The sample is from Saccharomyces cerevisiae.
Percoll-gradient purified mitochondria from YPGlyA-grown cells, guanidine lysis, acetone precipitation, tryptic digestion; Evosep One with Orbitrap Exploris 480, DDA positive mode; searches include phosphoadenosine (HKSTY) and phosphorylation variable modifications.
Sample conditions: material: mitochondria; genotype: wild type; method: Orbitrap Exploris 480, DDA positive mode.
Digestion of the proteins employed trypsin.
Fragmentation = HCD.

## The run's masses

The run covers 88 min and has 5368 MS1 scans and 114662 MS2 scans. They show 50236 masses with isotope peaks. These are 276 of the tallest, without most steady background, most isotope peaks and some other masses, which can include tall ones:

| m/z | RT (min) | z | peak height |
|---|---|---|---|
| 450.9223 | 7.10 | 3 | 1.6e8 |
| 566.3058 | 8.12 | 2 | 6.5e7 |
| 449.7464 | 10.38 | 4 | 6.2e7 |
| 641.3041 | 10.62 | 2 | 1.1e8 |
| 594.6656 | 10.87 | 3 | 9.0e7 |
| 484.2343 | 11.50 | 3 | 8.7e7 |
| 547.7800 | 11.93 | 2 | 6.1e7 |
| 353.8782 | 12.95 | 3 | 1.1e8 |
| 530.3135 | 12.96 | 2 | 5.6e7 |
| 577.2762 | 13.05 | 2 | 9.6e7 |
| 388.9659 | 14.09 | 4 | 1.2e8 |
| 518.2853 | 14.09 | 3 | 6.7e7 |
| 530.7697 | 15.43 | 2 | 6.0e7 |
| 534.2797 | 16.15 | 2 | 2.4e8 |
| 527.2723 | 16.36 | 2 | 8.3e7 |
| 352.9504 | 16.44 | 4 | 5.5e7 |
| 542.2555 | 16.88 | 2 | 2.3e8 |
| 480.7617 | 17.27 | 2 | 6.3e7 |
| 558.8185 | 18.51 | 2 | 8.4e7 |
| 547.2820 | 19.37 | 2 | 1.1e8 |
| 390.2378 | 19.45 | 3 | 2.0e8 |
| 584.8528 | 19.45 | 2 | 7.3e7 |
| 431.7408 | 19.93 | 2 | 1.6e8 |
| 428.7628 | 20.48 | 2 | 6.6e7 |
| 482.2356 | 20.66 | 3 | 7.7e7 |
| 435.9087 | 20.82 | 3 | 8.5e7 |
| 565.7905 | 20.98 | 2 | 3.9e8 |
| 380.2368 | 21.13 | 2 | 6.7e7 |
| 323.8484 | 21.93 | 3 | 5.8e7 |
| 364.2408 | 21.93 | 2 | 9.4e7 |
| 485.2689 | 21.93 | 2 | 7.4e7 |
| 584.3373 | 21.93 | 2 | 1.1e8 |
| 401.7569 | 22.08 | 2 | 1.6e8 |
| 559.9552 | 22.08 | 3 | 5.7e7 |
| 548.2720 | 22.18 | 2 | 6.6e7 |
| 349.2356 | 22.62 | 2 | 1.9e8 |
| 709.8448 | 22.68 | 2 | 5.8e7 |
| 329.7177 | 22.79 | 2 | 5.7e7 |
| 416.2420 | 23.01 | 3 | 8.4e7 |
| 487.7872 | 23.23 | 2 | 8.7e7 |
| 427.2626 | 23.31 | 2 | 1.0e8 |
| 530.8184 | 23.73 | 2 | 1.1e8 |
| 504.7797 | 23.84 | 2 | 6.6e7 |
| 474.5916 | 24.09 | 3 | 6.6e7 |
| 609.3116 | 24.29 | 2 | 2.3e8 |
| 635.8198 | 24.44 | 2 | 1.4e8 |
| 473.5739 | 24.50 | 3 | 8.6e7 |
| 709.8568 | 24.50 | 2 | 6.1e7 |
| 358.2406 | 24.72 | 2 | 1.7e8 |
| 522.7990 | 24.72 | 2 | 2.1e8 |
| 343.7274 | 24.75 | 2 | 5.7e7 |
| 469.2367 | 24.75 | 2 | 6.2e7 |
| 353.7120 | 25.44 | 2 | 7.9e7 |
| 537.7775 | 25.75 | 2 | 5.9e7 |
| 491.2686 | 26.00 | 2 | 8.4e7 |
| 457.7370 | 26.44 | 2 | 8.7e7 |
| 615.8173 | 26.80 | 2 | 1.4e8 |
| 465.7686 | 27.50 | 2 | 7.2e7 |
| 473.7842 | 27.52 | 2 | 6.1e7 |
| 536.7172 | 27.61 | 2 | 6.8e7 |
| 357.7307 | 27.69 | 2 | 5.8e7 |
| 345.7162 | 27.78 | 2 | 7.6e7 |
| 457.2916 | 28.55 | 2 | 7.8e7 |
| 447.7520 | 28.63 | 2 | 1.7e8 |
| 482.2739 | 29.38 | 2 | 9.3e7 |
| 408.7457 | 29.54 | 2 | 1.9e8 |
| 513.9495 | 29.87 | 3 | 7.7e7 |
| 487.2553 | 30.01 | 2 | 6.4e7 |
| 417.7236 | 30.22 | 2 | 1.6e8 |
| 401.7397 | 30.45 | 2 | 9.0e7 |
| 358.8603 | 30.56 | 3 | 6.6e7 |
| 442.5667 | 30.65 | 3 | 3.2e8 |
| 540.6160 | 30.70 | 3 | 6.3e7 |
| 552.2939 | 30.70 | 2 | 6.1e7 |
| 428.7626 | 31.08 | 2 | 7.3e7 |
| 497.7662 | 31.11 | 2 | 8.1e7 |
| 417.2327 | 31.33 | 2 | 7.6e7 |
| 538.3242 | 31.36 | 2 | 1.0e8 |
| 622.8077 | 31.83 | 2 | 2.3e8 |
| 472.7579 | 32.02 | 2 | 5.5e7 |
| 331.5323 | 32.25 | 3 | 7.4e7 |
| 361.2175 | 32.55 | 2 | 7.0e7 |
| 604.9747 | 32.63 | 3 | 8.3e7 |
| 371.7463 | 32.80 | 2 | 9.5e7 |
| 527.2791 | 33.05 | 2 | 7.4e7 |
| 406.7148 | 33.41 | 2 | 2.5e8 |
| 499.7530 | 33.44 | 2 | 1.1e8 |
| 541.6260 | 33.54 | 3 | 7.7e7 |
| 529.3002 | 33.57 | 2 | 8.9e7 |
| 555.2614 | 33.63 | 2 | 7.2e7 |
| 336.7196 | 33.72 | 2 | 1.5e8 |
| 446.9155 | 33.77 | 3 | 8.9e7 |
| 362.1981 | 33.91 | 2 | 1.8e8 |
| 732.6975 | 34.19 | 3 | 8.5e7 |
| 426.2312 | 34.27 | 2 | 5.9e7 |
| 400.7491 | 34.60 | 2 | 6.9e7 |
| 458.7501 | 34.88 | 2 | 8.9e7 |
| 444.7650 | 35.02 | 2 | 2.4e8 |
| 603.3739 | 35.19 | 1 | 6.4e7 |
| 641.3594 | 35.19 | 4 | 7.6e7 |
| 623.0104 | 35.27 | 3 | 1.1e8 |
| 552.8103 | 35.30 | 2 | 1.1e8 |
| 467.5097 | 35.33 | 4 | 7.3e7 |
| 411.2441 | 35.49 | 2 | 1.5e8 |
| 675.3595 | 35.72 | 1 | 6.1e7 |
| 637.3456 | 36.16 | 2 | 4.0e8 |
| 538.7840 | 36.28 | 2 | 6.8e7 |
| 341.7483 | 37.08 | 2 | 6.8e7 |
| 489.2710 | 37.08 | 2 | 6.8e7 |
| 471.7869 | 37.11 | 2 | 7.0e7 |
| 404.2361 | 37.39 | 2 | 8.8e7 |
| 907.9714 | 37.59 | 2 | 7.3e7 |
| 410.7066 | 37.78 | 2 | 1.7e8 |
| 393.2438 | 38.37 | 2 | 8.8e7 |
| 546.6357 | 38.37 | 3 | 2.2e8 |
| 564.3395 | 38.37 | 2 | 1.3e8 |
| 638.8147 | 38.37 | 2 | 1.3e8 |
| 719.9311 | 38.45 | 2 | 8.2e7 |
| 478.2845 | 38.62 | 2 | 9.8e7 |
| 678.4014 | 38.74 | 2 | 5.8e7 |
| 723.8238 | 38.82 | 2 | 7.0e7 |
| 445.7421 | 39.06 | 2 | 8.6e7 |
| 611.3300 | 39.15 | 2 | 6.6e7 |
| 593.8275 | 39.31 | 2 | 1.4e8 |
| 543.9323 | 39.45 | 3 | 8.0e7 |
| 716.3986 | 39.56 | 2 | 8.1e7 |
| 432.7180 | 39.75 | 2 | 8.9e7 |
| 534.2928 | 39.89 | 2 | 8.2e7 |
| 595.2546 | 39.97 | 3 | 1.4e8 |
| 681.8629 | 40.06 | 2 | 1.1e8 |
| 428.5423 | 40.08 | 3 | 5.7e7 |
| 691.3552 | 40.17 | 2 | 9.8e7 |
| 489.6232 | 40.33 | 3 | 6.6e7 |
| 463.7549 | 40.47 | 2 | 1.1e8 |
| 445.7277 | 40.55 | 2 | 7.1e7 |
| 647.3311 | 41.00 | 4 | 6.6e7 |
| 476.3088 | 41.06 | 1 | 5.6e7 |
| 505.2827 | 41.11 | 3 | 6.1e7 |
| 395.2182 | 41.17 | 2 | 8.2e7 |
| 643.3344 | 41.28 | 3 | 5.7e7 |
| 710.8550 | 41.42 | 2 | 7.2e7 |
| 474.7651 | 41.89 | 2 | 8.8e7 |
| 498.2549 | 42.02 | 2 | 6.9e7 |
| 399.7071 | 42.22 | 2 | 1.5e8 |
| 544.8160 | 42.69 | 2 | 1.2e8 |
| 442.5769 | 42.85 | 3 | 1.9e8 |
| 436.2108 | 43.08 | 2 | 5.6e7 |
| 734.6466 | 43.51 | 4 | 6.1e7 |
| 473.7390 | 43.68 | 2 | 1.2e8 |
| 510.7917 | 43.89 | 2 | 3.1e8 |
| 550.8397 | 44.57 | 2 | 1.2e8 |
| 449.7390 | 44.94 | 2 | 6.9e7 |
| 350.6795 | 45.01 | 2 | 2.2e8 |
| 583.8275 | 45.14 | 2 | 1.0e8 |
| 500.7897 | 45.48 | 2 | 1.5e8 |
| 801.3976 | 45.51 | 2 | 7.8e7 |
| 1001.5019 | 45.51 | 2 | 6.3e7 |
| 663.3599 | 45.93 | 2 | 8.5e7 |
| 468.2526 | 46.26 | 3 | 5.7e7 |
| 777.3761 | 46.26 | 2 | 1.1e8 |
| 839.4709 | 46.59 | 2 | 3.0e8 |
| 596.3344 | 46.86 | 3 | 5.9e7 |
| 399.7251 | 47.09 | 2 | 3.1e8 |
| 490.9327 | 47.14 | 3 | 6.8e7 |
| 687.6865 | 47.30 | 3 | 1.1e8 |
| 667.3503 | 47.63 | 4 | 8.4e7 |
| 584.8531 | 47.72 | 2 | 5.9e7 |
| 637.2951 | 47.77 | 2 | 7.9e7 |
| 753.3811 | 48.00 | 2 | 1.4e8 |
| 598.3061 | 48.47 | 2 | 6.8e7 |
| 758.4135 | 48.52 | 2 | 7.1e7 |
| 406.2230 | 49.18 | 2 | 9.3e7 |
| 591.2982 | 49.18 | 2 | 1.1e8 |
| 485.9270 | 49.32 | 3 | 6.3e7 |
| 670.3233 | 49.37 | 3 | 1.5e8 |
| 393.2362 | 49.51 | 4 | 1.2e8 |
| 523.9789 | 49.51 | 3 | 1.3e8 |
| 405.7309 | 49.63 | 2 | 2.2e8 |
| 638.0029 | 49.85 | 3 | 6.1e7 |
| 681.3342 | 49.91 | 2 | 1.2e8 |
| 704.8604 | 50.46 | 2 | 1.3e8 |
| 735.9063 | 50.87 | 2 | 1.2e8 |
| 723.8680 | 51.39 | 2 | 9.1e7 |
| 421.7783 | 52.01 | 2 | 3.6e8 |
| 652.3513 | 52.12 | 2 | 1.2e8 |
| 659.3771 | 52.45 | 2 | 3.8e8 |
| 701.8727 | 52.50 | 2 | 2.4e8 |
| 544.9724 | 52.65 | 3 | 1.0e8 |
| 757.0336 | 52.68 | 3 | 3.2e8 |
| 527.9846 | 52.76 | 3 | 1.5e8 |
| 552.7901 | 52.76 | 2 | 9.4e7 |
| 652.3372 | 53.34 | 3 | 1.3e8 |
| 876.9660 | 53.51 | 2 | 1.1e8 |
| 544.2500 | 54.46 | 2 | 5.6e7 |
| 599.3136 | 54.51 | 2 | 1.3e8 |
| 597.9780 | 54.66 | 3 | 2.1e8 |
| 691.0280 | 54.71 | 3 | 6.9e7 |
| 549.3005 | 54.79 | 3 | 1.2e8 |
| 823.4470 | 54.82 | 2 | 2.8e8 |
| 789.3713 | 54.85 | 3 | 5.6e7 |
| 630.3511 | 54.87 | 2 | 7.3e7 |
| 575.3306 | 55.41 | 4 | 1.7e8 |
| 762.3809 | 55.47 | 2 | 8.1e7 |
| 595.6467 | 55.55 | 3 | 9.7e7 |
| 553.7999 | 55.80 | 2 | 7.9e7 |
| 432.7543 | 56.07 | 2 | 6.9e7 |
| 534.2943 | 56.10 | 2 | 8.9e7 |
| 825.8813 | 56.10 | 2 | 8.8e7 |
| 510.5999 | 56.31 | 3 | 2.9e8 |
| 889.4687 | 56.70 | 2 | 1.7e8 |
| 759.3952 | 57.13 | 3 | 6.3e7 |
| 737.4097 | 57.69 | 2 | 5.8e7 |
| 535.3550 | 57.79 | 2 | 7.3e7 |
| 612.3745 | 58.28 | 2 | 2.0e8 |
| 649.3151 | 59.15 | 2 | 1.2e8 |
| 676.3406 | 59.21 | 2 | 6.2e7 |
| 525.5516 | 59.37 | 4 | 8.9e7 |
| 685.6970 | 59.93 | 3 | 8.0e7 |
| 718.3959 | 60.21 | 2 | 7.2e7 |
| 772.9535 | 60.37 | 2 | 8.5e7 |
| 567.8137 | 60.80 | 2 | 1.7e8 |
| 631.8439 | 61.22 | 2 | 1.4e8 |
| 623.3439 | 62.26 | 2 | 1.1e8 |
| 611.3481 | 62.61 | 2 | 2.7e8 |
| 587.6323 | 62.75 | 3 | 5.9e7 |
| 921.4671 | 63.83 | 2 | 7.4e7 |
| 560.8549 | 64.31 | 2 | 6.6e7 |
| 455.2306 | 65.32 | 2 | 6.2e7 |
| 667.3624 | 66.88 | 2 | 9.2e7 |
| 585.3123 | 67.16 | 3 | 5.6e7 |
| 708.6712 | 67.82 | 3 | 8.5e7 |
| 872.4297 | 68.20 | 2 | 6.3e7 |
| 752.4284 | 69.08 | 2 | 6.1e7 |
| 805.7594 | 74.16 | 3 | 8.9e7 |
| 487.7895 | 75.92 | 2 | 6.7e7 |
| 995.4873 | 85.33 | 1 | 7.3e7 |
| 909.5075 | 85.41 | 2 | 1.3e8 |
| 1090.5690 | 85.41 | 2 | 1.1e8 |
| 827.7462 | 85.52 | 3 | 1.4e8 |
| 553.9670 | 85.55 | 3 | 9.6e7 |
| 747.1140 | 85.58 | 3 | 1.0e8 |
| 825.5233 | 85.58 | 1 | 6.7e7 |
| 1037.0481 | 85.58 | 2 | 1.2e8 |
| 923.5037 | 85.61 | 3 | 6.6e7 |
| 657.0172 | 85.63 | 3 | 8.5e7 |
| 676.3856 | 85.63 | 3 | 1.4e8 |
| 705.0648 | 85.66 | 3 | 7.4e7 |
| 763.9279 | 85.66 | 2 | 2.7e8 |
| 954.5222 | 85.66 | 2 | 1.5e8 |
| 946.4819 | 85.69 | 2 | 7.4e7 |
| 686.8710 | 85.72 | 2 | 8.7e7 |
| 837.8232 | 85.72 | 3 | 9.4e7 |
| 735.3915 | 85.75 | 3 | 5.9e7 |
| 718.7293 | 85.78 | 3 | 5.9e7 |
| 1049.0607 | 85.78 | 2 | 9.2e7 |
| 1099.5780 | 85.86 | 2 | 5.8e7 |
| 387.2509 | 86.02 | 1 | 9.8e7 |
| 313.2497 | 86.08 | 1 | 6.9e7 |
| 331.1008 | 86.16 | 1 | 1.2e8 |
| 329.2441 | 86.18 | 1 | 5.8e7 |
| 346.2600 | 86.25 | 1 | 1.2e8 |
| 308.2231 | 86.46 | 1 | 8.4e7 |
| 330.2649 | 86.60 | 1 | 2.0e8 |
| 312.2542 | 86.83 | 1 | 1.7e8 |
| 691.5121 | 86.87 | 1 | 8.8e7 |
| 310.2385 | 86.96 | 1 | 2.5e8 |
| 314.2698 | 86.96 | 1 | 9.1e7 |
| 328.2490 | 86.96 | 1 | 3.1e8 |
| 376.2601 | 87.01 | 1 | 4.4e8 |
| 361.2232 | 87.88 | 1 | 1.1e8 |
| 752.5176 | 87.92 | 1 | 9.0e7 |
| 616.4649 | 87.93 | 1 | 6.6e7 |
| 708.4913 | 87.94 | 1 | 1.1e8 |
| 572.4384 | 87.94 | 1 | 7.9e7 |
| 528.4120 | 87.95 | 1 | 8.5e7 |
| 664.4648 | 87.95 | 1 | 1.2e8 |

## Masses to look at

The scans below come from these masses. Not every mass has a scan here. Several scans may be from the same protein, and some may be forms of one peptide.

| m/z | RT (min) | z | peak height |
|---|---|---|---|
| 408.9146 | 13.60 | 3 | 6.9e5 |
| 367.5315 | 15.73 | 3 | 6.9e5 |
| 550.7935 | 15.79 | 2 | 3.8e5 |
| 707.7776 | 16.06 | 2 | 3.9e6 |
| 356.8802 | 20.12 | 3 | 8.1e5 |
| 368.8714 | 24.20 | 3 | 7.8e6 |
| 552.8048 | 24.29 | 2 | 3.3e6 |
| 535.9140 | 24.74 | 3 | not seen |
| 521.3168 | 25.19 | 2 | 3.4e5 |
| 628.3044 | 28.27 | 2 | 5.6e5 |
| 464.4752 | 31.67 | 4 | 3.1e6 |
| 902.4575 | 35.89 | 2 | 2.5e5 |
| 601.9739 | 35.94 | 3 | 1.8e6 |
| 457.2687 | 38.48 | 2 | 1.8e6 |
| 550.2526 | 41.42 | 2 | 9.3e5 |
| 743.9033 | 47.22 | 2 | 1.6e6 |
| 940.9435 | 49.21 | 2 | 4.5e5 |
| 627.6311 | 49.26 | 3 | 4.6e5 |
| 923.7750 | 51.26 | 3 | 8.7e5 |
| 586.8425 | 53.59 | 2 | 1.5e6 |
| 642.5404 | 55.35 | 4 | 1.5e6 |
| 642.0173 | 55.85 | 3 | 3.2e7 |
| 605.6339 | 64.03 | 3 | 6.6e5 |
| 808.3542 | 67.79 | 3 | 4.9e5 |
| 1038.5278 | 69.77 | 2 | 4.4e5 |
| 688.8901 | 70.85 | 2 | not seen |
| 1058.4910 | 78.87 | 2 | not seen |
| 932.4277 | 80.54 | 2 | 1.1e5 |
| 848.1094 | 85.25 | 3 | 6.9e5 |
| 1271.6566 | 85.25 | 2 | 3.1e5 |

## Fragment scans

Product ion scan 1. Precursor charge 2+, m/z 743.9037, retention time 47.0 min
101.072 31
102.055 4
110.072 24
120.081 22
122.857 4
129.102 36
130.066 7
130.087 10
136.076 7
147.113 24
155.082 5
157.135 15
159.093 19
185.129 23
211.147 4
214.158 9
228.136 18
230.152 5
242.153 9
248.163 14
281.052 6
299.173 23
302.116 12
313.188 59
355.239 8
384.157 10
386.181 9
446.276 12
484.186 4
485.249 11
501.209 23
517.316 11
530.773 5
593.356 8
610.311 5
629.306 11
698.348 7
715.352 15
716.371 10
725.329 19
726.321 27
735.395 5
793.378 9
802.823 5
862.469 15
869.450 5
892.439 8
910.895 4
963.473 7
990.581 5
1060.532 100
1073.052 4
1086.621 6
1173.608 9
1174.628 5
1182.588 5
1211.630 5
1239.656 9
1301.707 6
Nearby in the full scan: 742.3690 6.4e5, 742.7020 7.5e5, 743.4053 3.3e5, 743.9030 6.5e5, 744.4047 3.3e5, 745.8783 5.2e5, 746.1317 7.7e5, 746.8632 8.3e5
Peptide matches: {"WDVTLRPELETK": "90%"}
Peaks accounted for:
- Imm-E, 102.055
- y1-H2O, 129.102
- y1-NH3, 130.087
- y1, 147.113
- Imm-W, 159.093
- y2-H2O, 230.152
- y2, 248.163
- b2, 302.116
- y10^2, 593.356
- y6, 716.371
- precursor-NH3^2, 735.395
- y9, 1086.621
- b10, 1239.656

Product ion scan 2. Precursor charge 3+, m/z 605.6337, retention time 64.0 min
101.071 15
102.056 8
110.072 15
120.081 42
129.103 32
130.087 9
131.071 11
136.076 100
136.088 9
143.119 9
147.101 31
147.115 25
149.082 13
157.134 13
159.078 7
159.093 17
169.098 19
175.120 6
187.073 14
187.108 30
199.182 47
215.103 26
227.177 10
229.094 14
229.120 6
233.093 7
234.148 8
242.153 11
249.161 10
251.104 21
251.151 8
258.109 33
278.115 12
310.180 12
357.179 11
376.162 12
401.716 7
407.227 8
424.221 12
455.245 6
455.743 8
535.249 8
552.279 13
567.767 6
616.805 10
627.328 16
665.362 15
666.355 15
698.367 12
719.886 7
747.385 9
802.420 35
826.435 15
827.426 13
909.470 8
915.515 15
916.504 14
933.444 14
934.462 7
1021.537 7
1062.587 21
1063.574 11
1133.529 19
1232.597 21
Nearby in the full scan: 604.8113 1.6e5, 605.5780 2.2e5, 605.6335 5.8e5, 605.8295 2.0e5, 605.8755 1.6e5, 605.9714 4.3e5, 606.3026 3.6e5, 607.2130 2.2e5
Peptide matches: {"VDYNNFFIHLQNYK": "99%"}
Peaks accounted for:
- Imm-Q, 101.071
- Imm-H, 110.072
- Imm-F, 120.081
- y1-H2O, 129.103
- y1-NH3, 130.087
- Imm-Y, 136.076
- y1, 147.115
- a2, 187.108
- b2, 215.103
- y2, 310.180
- int NNF, 376.162
- y6^2, 401.716
- y3, 424.221
- y4-NH3, 535.249
- y4, 552.279
- y5, 665.362
- y6, 802.420
- y7, 915.515
- y8, 1062.587
- b9-NH3, 1133.529

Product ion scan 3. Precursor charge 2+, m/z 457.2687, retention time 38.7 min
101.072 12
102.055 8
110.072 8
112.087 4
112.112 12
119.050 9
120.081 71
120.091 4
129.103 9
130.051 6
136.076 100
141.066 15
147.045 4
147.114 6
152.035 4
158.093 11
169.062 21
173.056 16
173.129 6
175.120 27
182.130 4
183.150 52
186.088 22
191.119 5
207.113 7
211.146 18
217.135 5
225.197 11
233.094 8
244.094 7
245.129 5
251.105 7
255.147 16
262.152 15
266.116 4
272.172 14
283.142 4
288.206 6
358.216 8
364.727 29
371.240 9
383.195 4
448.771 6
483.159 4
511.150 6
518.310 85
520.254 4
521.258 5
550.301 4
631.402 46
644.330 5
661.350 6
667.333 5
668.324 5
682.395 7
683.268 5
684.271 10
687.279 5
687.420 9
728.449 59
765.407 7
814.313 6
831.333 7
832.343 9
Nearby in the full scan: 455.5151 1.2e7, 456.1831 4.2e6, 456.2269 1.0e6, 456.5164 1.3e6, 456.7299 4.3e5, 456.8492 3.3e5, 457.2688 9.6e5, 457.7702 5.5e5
Peptide matches: {"ANPLFVPR": "99%"}
Peaks accounted for:
- Imm-R-NH3, 112.087
- Imm-F, 120.081
- a2, 158.093
- b2-NH3, 169.062
- y1, 175.120
- int PL-CO, 183.150
- b2, 186.088
- int PL, 211.146
- a3, 255.147
- b3-NH3, 266.116
- y2, 272.172
- b3, 283.142
- int PLF, 358.216
- y6^2, 364.727
- y3, 371.240
- y4, 518.310
- y5, 631.402
- y6, 728.449

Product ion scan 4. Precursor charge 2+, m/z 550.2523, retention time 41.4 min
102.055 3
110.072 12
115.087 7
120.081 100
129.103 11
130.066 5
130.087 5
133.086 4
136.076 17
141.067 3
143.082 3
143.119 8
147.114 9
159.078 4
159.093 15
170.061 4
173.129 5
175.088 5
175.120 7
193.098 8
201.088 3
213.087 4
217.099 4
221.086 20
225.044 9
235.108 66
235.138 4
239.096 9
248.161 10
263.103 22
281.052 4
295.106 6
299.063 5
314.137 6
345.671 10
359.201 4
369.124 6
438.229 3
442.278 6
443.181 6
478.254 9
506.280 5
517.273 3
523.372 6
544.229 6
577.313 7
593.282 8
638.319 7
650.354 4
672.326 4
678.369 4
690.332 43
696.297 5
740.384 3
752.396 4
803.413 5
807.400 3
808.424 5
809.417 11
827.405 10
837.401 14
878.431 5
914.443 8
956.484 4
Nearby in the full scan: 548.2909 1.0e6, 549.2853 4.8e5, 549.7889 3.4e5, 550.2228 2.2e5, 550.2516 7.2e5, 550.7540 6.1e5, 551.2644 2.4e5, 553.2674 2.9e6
Peptide matches: {"DFFPDTETK": "99%"}
Peaks accounted for:
- Imm-E, 102.055
- Imm-F, 120.081
- y1-H2O, 129.103
- y1-NH3, 130.087
- y1, 147.114
- int PD, 213.087
- a2, 235.108
- y2, 248.161
- b2, 263.103
- int PDT, 314.137
- y6^2, 345.671
- int PDTE, 443.181
- y4, 478.254
- int PDTET, 544.229
- y5, 593.282
- y6-H2O, 672.326
- y6, 690.332
- y7, 837.401

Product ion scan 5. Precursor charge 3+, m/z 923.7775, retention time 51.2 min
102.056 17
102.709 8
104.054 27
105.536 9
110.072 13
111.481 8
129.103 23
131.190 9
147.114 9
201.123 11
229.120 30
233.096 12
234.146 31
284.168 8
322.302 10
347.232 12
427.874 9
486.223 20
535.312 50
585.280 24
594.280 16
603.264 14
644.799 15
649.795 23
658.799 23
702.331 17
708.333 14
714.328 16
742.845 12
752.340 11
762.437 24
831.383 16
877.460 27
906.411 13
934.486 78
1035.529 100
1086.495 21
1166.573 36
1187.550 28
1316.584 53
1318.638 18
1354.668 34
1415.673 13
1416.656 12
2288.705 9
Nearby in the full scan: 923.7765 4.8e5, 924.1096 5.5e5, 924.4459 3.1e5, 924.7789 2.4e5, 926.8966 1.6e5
Peptide matches: {"IDEQVEKDETEVSTMTGDNISTLSK": "99%"}
Peaks accounted for:
- Imm-E, 102.056
- Imm-M, 104.054
- y1-H2O, 129.103
- y1, 147.114
- a2, 201.123
- b2, 229.120
- int TM, 233.096
- y2, 234.146
- y3, 347.232
- b4, 486.223
- y5, 535.312
- b5, 585.280
- b10^2, 594.280
- b11-H2O^2, 649.795
- b11^2, 658.799
- b12^2, 708.333
- b6, 714.328
- b13-H2O^2, 742.845
- y7, 762.437
- y8, 877.460
- y9, 934.486
- y10, 1035.529
- b9, 1086.495
- y11, 1166.573
- b10, 1187.550
- b11, 1316.584
- y13, 1354.668
- b12, 1415.673

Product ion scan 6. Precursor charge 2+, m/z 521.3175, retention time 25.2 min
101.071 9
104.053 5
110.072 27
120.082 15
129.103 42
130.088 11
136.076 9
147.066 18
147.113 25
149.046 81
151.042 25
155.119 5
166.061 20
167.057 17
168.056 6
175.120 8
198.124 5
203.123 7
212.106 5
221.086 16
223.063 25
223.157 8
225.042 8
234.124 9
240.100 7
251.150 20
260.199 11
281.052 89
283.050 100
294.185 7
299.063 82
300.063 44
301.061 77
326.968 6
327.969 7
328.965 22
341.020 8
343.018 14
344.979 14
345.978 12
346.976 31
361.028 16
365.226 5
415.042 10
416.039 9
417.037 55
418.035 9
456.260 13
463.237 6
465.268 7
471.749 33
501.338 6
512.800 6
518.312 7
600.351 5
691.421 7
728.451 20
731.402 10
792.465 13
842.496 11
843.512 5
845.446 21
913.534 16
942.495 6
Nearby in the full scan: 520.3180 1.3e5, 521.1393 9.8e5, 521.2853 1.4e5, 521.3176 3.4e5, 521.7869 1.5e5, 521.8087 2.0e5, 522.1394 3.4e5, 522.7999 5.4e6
Against scan 3, the neutral mass is about 128.10 Da heavier. Recurring here: that scan's y1, y4 and y6.
Peptide matches: {"KANPLFVPR": "90%"}
Peaks accounted for:
- Imm-F, 120.082
- y1, 175.120
- precursor-NH3^2, 512.800
- y4, 518.312
- y6, 728.451
- y7, 842.496
- y8, 913.534

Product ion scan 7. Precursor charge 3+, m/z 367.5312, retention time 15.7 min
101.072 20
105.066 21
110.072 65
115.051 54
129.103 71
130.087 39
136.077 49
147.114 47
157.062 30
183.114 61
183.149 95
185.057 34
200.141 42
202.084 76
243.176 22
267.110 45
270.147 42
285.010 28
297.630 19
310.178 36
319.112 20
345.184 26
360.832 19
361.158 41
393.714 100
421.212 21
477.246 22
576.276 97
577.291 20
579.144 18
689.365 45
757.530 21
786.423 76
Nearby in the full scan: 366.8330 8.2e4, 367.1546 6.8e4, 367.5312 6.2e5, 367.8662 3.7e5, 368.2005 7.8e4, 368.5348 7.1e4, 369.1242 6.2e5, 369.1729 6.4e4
Peptide matches: {"SNIPIHEYK": "99%"}
Peaks accounted for:
- Imm-H, 110.072
- y1-H2O, 129.103
- y1-NH3, 130.087
- Imm-Y, 136.077
- y1, 147.114
- b2-NH3, 185.057
- b2, 202.084
- int HE, 267.110
- y2, 310.178
- y5^2, 345.184
- y6^2, 393.714
- y3-H2O, 421.212
- int PIHE, 477.246
- y4, 576.276
- y5, 689.365
- y6, 786.423

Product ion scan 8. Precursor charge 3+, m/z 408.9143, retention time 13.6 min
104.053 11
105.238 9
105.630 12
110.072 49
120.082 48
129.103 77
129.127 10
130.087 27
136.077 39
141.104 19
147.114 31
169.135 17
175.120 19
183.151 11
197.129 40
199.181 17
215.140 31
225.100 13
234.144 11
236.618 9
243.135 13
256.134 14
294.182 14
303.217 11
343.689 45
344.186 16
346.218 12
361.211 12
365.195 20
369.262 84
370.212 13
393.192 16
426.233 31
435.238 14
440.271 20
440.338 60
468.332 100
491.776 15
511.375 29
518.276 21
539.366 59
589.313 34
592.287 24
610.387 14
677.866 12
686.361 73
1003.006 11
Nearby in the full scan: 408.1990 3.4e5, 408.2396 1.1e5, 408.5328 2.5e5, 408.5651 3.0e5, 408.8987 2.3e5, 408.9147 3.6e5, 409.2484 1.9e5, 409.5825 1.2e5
Peptide matches: {"RVIVAPASHFK": "99%"}
Peaks accounted for:
- Imm-H, 110.072
- Imm-F, 120.082
- y1-H2O, 129.103
- y1-NH3, 130.087
- y1, 147.114
- int SH, 225.100
- y2, 294.182
- y6^2, 343.689
- b3, 369.262
- int PASH, 393.192
- a4, 440.338
- b4, 468.332
- a5, 511.375
- y4, 518.276
- b5, 539.366
- y5, 589.313
- y6, 686.361

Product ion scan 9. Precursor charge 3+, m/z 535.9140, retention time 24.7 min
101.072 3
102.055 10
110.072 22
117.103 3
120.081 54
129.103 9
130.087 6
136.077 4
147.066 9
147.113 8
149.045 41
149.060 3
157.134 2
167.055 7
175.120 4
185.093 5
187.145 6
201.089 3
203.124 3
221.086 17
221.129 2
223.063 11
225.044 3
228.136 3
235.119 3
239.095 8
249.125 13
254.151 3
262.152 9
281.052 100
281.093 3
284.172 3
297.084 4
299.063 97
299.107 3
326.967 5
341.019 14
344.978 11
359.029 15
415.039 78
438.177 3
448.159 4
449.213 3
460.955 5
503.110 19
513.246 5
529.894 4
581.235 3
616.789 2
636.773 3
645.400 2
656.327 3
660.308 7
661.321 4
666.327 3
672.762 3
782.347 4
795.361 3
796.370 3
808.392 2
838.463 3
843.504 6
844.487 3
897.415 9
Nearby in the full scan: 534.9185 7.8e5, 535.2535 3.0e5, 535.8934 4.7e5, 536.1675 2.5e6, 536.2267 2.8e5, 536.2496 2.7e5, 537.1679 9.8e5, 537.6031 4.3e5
Peptide matches: {"FEPSFTPNHDDTAK": "60%", "other": "40%"}
Peaks accounted for:
- Imm-E, 102.055
- Imm-H, 110.072
- Imm-F, 120.081
- y1-H2O, 129.103
- y1-NH3, 130.087
- y1, 147.113
- a2, 249.125
- y8^2, 449.213
- y11^2, 616.789
- y7-H2O, 782.347
- y8, 897.415

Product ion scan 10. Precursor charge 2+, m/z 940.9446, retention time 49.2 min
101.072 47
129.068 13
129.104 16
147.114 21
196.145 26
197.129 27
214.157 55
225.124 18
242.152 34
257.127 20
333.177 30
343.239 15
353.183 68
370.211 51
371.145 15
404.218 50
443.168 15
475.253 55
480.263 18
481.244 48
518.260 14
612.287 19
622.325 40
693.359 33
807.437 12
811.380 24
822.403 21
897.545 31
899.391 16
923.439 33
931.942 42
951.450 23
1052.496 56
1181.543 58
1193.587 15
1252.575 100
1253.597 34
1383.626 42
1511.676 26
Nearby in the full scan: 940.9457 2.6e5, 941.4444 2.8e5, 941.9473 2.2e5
Peptide matches: {"QLQQMAETEEAFAAGEK": "99%"}
Peaks accounted for:
- a1, 101.072
- int AG, 129.068
- y1-H2O, 129.104
- y1, 147.114
- a2, 214.157
- b2-NH3, 225.124
- b2, 242.152
- int QQ, 257.127
- y3, 333.177
- b3-NH3, 353.183
- b3, 370.211
- y4, 404.218
- y5, 475.253
- b4-H2O, 480.263
- b4-NH3, 481.244
- b5-NH3, 612.287
- y6, 622.325
- y7, 693.359
- b7-H2O, 811.380
- y8, 822.403
- precursor-H2O^2, 931.942
- y9, 951.450
- y10, 1052.496
- y11, 1181.543
- y12, 1252.575
- y13, 1383.626
- y14, 1511.676

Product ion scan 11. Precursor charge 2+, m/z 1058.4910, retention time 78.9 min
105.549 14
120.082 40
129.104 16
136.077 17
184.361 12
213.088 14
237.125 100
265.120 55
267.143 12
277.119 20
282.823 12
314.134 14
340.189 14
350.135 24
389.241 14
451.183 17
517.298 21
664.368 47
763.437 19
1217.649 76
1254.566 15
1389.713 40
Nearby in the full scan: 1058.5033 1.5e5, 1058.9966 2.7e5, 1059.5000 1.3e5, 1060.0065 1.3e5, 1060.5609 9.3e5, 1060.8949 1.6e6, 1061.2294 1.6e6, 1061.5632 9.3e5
Peptide matches: {"TYADFEGDPDELVFQLEK": "90%"}
Peaks accounted for:
- Imm-F, 120.082
- y1-H2O, 129.104
- Imm-Y, 136.077
- int DP, 213.088
- a2, 237.125
- b2, 265.120
- int FE, 277.119
- int YAD, 350.135
- y3, 389.241
- b4, 451.183
- y4, 517.298
- y5, 664.368
- y6, 763.437
- y10, 1217.649
- y12, 1389.713

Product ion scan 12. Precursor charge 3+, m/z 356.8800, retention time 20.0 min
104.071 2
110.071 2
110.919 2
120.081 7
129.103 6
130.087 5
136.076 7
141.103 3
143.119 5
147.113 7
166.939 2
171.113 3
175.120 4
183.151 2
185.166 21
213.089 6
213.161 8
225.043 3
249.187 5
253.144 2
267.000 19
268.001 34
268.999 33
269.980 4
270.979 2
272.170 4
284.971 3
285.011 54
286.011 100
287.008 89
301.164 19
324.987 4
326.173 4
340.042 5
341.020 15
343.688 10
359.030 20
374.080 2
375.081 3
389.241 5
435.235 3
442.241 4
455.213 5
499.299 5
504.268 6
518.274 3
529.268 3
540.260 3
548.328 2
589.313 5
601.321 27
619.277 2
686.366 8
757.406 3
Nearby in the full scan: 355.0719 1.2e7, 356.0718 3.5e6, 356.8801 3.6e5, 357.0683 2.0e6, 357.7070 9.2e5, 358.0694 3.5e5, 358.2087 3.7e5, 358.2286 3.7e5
Relative to scan 8, the neutral mass is about 156.10 Da lighter. The peaks in common include scan 8's y1, y4, y5, y6 and y6^2. Moved by the same mass: scan 8's b3 to 213.161 (b2 here).
Peptide matches: {"VIVAPASHFK": "90%"}
Peaks accounted for:
- Imm-H, 110.071
- Imm-F, 120.081
- y1-H2O, 129.103
- y1-NH3, 130.087
- y1, 147.113
- a2, 185.166
- b2, 213.161
- y6^2, 343.688
- y4, 518.274
- y5, 589.313
- y6, 686.366
- y7, 757.406

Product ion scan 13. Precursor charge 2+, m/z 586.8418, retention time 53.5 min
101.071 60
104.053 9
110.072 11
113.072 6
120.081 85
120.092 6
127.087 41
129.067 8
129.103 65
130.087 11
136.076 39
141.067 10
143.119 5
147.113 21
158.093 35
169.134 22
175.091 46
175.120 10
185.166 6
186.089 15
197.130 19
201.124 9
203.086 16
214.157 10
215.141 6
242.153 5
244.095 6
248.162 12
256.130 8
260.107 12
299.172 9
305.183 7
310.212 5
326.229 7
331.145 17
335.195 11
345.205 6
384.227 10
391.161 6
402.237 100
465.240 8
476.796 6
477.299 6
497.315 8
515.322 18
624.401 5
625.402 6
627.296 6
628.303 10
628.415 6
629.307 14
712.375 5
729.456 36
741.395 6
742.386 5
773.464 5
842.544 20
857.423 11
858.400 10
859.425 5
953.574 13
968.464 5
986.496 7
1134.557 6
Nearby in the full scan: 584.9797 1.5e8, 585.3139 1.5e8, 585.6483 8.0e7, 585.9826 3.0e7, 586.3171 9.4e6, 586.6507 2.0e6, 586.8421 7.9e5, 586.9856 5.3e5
Peptide matches: {"AMQLTLLPGTK": "99%"}
Peaks accounted for:
- Imm-Q, 101.071
- Imm-M, 104.053
- y1-H2O, 129.103
- y1-NH3, 130.087
- y1, 147.113
- a2, 175.091
- b2, 203.086
- y2, 248.162
- int PGT, 256.130
- y3, 305.183
- b3, 331.145
- y4-H2O, 384.227
- y4, 402.237
- y9-H2O^2, 476.796
- y9-H2O^2 13C, 477.299
- y5-H2O, 497.315
- y5, 515.322
- y7, 729.456
- y8, 842.544
- y9-NH3, 953.574

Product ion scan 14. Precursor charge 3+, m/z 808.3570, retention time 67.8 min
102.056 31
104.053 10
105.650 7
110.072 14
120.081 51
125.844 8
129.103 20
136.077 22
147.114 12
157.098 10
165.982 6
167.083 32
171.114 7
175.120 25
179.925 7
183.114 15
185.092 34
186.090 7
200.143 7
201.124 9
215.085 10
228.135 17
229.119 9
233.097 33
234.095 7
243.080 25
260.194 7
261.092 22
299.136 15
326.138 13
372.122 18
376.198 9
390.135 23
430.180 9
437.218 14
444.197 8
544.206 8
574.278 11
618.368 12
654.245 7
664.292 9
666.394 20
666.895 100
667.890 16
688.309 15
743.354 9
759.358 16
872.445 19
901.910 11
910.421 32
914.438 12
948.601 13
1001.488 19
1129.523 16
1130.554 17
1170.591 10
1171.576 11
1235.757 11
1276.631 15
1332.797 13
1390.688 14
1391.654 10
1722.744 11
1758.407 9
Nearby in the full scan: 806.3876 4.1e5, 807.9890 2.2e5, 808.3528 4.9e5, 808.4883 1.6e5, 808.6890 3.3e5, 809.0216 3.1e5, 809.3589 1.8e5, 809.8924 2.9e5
Peptide matches: {"EMEVDPSNMNFQELANHFDR": "99%"}
Peaks accounted for:
- a1, 102.056
- Imm-M, 104.053
- Imm-H, 110.072
- Imm-F, 120.081
- int PS-CO, 157.098
- int PS-H2O, 167.083
- y1, 175.120
- int PS, 185.092
- int AN, 186.090
- int EV-CO, 201.124
- int EV, 229.119
- a2, 233.097
- b2-H2O, 243.080
- b2, 261.092
- int PSN, 299.136
- b3-H2O, 372.122
- b3, 390.135
- int PSNM, 430.180
- y3, 437.218
- y4, 574.278
- y6, 759.358
- y7, 872.445
- y15-NH3^2, 901.910
- y15^2, 910.421
- y8, 1001.488
- y10, 1276.631

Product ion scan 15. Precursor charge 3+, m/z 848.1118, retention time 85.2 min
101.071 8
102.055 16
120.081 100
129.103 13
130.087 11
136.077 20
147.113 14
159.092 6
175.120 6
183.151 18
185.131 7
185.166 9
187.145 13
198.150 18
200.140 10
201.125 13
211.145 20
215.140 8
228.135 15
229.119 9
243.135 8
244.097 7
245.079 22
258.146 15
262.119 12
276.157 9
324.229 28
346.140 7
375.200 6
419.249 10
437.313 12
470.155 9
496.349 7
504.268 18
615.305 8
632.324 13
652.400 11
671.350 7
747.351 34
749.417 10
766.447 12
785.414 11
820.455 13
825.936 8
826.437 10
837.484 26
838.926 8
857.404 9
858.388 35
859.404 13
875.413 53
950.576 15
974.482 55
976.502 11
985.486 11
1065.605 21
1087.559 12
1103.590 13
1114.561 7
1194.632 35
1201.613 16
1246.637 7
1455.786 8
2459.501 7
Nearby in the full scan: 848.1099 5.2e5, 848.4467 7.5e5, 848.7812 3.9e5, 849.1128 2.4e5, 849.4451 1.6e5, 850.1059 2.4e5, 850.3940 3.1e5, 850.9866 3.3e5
Peptide matches: {"PLLLSQNALDEFNLVQDQDLEK": "99%"}
Peaks accounted for:
- Imm-Q, 101.071
- Imm-E, 102.055
- Imm-F, 120.081
- y1-H2O, 129.103
- y1-NH3, 130.087
- y1, 147.113
- a2, 183.151
- int NL-CO, 200.140
- int LS, 201.125
- b2, 211.145
- int LE-CO, 215.140
- int NL, 228.135
- int LD, 229.119
- int LE, 243.135
- int DE, 245.079
- y2-H2O, 258.146
- int FN, 262.119
- y2, 276.157
- b3, 324.229
- b4, 437.313
- y4, 504.268
- y5-NH3, 615.305
- y5, 632.324
- b6, 652.400
- y6, 747.351
- b7-NH3, 749.417
- b7, 766.447
- b8-NH3, 820.455
- b8, 837.484
- y7-H2O, 857.404
- y7-NH3, 858.388
- y7, 875.413
- b9, 950.576
- y8, 974.482
- b10, 1065.605
- y9, 1087.559
- b11, 1194.632
- y10, 1201.613

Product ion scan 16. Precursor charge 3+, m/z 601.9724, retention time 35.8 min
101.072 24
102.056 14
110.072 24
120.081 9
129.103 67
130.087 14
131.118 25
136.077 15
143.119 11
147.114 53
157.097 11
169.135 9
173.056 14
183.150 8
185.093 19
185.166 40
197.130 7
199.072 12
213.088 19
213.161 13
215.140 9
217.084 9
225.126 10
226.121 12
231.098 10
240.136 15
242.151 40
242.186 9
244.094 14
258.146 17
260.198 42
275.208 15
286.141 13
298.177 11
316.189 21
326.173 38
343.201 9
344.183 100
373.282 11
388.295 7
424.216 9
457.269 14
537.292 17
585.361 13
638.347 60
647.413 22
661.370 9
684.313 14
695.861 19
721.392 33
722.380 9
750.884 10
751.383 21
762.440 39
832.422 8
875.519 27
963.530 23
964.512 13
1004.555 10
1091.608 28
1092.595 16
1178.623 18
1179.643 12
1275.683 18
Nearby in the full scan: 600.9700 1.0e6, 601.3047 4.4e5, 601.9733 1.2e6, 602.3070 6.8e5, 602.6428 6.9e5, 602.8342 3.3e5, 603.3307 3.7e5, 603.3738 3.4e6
Peptide matches: {"DGLQDPSSELDTSALKK": "99%"}
Peaks accounted for:
- Imm-Q, 101.072
- Imm-E, 102.056
- y1-H2O, 129.103
- y1-NH3, 130.087
- y1, 147.114
- b2, 173.056
- a3, 258.146
- y2, 275.208
- b3, 286.141
- y3, 388.295
- y10-H2O^2, 537.292
- y12^2, 638.347
- y6, 647.413
- y13^2, 695.861
- y14-H2O^2, 750.884
- y14-NH3^2, 751.383
- y7, 762.440
- y8, 875.519
- y9, 1004.555
- y10, 1091.608
- y11, 1178.623
- y12, 1275.683

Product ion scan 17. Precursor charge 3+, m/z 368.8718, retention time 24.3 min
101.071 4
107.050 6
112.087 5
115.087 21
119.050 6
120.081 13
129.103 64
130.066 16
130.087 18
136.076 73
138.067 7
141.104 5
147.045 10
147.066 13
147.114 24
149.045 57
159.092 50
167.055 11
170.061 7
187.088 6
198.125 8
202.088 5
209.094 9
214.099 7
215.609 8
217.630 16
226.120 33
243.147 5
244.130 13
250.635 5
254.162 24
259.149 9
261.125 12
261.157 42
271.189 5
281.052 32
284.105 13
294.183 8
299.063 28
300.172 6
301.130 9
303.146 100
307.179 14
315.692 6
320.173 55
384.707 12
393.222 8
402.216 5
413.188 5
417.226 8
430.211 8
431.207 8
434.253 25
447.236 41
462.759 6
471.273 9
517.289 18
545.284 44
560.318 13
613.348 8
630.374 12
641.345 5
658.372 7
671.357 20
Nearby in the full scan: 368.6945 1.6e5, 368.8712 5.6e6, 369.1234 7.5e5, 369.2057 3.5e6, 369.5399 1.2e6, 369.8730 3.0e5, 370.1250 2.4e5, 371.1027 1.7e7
Peptide matches: {"YRPQLWNK": "99%"}
Peaks accounted for:
- Imm-Q, 101.071
- Imm-R-NH3, 112.087
- y1-H2O, 129.103
- y1-NH3, 130.087
- Imm-Y, 136.076
- y1, 147.114
- Imm-W, 159.092
- int PQ-CO, 198.125
- y3-NH3^2, 215.609
- int PQ, 226.120
- y2-H2O, 243.147
- y2-NH3, 244.130
- int RP, 254.162
- y2, 261.157
- int LW, 300.172
- int WN, 301.130
- b2-NH3, 303.146
- b2, 320.173
- y6-NH3^2, 384.707
- y6^2, 393.222
- b3, 417.226
- y3-NH3, 430.211
- y3, 447.236
- y7-NH3^2, 462.759
- y7^2, 471.273
- a4, 517.289
- b4, 545.284
- y4, 560.318
- a5, 630.374
- b5-NH3, 641.345
- b5, 658.372
- y5-NH3, 671.357

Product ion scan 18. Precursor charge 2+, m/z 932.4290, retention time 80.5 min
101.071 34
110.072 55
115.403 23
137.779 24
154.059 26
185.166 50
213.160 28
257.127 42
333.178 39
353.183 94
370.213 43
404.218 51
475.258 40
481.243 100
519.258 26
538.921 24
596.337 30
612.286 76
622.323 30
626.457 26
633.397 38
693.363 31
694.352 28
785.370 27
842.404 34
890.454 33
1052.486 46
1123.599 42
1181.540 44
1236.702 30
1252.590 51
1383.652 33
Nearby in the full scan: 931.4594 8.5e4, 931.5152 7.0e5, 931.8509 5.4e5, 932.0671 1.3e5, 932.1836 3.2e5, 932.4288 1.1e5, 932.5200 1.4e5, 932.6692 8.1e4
Against scan 10, the neutral mass is about 17.03 Da lighter. Shared peaks include scan 10's y3, y4, y5, y6, y7, y10, y11 and y12. Shifted by that mass: scan 10's b3 to 353.183.
Peptide matches: {"(pyro)-QLQQMAETEEAFAAGEK": "99%"}
Peaks accounted for:
- Imm-Q, 101.071
- int QQ, 257.127
- y3, 333.178
- b3, 353.183
- int LQQ, 370.213
- y4, 404.218
- y5, 475.258
- b4, 481.243
- b5, 612.286
- y6, 622.323
- y7, 693.363
- y10, 1052.486
- y11, 1181.540
- y12, 1252.590

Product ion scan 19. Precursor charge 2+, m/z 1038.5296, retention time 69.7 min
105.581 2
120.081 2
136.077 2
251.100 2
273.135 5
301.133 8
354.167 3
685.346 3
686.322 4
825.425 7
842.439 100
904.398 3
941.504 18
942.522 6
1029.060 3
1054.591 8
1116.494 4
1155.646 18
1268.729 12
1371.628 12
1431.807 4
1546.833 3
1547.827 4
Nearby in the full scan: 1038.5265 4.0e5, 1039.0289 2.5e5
Peptide matches: {"NWTQDYLTLVPPTETAAR": "90%"}
Peaks accounted for:
- Imm-Y, 136.077
- a2, 273.135
- b2, 301.133
- y8-NH3, 825.425
- y8, 842.439
- b7-NH3, 904.398
- y9, 941.504
- y10, 1054.591
- y11, 1155.646
- y12, 1268.729
- y13, 1431.807
- y14, 1546.833
- y14 13C, 1547.827

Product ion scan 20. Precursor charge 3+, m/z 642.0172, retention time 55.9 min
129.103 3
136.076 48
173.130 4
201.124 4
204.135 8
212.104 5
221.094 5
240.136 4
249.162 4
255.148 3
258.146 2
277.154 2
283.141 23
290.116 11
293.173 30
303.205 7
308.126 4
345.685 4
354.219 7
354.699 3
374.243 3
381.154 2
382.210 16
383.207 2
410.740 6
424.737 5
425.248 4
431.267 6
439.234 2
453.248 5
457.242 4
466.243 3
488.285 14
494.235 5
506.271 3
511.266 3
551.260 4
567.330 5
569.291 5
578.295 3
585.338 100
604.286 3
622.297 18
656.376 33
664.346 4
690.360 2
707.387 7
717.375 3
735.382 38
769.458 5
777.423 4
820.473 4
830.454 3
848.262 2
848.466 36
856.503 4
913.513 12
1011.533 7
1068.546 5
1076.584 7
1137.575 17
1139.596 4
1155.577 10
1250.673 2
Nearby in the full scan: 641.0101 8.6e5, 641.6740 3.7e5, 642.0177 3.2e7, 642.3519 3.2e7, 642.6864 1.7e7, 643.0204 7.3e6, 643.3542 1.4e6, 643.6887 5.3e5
Peptide matches: {"IASRIIDSFAYSSKHTK": "60%", "other": "40%"}
Peaks accounted for:
- y1-H2O, 129.103
- Imm-Y, 136.076
- y10-H2O^2, 569.291
- y10^2, 578.295
- b7, 769.458
- b8, 856.503
- y9, 1068.546
- y10-H2O, 1137.575
- y10, 1155.577

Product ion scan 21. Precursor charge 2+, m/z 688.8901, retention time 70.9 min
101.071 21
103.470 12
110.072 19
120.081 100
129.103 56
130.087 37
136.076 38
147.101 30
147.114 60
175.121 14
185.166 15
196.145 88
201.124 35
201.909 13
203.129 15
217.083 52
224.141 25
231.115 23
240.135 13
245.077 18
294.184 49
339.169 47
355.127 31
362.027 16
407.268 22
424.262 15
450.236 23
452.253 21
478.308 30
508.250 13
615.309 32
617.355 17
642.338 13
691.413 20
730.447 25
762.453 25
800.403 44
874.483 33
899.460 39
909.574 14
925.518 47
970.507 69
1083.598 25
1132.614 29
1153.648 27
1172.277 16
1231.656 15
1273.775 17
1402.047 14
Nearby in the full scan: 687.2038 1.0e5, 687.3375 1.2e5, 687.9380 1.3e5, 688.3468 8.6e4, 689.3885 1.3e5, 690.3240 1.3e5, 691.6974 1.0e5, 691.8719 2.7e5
Peptide matches: {"ISLSNNGRQLFK": "90%"}
Peaks accounted for:
- Imm-Q, 101.071
- Imm-F, 120.081
- y1-H2O, 129.103
- y1-NH3, 130.087
- y1, 147.114
- b2, 201.124
- y2, 294.184
- y3, 407.268
- b9, 970.507
- b10, 1083.598

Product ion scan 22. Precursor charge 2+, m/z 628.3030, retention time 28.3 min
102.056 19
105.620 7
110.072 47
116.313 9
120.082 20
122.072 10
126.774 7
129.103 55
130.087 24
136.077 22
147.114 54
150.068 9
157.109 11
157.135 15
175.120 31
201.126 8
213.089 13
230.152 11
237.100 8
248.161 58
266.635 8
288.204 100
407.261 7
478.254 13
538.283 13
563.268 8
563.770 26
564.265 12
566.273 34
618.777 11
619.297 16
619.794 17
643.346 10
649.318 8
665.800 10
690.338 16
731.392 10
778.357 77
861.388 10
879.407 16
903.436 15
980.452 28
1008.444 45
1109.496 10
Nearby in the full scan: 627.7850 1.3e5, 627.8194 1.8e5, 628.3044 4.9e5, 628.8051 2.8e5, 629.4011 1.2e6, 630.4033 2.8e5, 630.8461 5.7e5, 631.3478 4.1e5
Compared with scan 4, this peptide measures about 156.10 Da heavier. The peaks in common include scan 4's y1, y2, y4 and y6.
Peptide matches: {"RDFFPDTETK": "99%"}
Peaks accounted for:
- Imm-E, 102.056
- Imm-F, 120.082
- y1-H2O, 129.103
- y1-NH3, 130.087
- y1, 147.114
- int PD, 213.089
- y2-H2O, 230.152
- y2, 248.161
- y4, 478.254
- a4, 538.283
- b4, 566.273
- precursor-H2O^2, 619.297
- precursor-NH3^2, 619.794
- y6, 690.338
- b6, 778.357
- b7-H2O, 861.388
- b7, 879.407
- a8, 980.452
- b8, 1008.444
- b9, 1109.496

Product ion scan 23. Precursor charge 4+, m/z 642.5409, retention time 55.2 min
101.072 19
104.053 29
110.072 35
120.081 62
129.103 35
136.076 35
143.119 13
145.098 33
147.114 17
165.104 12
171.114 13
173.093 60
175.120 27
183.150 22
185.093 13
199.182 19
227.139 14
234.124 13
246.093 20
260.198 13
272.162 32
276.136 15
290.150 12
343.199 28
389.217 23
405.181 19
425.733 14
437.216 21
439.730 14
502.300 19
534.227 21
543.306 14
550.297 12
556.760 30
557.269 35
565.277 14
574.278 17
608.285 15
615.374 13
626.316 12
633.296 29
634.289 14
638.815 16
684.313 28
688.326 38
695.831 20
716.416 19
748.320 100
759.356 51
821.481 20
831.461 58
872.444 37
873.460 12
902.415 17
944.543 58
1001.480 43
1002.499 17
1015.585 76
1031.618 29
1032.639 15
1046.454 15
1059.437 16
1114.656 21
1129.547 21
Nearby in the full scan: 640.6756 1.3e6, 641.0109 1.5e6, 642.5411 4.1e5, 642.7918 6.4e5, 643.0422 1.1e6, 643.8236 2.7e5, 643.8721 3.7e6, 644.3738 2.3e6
Relative to scan 14, this peptide measures about 144.09 Da heavier. Shared peaks include that scan's y1, y3, y4, y6, y7 and y8. Shifted by that mass: scan 14's b2 to 405.181 (b3 here), b3 to 534.227 (b4 here).
Peptide matches: {"KEM(ox)EVDPSNMNFQELANHFDR": "99%"}
Peaks accounted for:
- Imm-Q, 101.072
- Imm-M, 104.053
- Imm-H, 110.072
- Imm-F, 120.081
- y1, 175.120
- y2, 290.150
- b3, 405.181
- y3, 437.216
- b4, 534.227
- y9-NH3^2, 556.760
- y9^2, 565.277
- y4, 574.278
- b5, 633.296
- y10^2, 638.815
- y5, 688.326
- y11^2, 695.831
- b6, 748.320
- y6, 759.356
- y7, 872.444
- y8, 1001.480
- b9, 1046.454
- y9, 1129.547

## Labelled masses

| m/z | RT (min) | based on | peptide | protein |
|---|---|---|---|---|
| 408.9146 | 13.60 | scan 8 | RVIVAPASHFK | FMP23 |
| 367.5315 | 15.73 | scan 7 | SNIPIHEYK | FMP23 |
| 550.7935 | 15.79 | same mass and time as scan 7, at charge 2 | SNIPIHEYK | FMP23 |
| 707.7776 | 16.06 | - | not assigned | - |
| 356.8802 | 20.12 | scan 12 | VIVAPASHFK | FMP23 |
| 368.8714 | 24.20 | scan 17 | YRPQLWNK | AIM17 |
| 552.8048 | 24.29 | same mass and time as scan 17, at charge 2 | YRPQLWNK | AIM17 |
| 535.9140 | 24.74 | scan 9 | FEPSFTPNHDDTAK (uncertain) | FMP40, if the peptide is right |
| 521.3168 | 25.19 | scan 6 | KANPLFVPR | FMP40 |
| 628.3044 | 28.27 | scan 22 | RDFFPDTETK | FMP40 |
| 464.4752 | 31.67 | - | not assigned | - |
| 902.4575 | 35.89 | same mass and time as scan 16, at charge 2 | DGLQDPSSELDTSALKK | FMP40 |
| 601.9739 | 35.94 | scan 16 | DGLQDPSSELDTSALKK | FMP40 |
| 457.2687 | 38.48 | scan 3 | ANPLFVPR | FMP40 |
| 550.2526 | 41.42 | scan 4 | DFFPDTETK | FMP40 |
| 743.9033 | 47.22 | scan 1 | WDVTLRPELETK | FMP40 |
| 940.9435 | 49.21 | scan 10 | QLQQMAETEEAFAAGEK | FMP40 |
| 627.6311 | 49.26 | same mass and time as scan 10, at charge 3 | QLQQMAETEEAFAAGEK | FMP40 |
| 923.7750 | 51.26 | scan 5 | IDEQVEKDETEVSTMTGDNISTLSK | FMP40 |
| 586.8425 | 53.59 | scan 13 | AMQLTLLPGTK | FMP40 |
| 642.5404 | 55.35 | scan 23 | KEM(ox)EVDPSNMNFQELANHFDR | MRPL44 |
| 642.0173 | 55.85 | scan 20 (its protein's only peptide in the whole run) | IASRIIDSFAYSSKHTK (uncertain) | NEL1, if the peptide is right (rests on one peptide) |
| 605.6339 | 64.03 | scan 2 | VDYNNFFIHLQNYK | FMP40 |
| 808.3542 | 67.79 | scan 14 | EMEVDPSNMNFQELANHFDR | MRPL44 |
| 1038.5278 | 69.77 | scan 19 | NWTQDYLTLVPPTETAAR | FMP40 |
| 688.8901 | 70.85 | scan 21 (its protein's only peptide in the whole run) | ISLSNNGRQLFK | IRC20 (rests on one peptide) |
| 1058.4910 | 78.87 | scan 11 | TYADFEGDPDELVFQLEK | FMP23 |
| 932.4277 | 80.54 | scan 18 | (pyro)-QLQQMAETEEAFAAGEK | FMP40 |
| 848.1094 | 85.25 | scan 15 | PLLLSQNALDEFNLVQDQDLEK | FMP40 |
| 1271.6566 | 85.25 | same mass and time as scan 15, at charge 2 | PLLLSQNALDEFNLVQDQDLEK | FMP40 |

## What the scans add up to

- Scans 1, 2, 3, 4, 5, 6, 10, 13, 15, 16, 18, 19 and 22: 12 peptides of Protein adenylyltransferase SelO, mitochondrial (FMP40, Q08968). These scans cover residues 78-99, 196-206, 272-306, 499-512, 543-559, 579-596, 602-610, 627-643 and 657-668 of its 688 residues. Scan 9 may belong here too.
- Scans 7, 8, 11 and 12: 4 peptides of Protein FMP23, mitochondrial (FMP23, P38231). These scans cover residues 29-39, 47-55 and 86-103 of its 175 residues.
- Scans 14 and 23: 2 peptides of Large ribosomal subunit protein mL53 (MRPL44, P19956). These scans cover residues 64-84 of its 98 residues.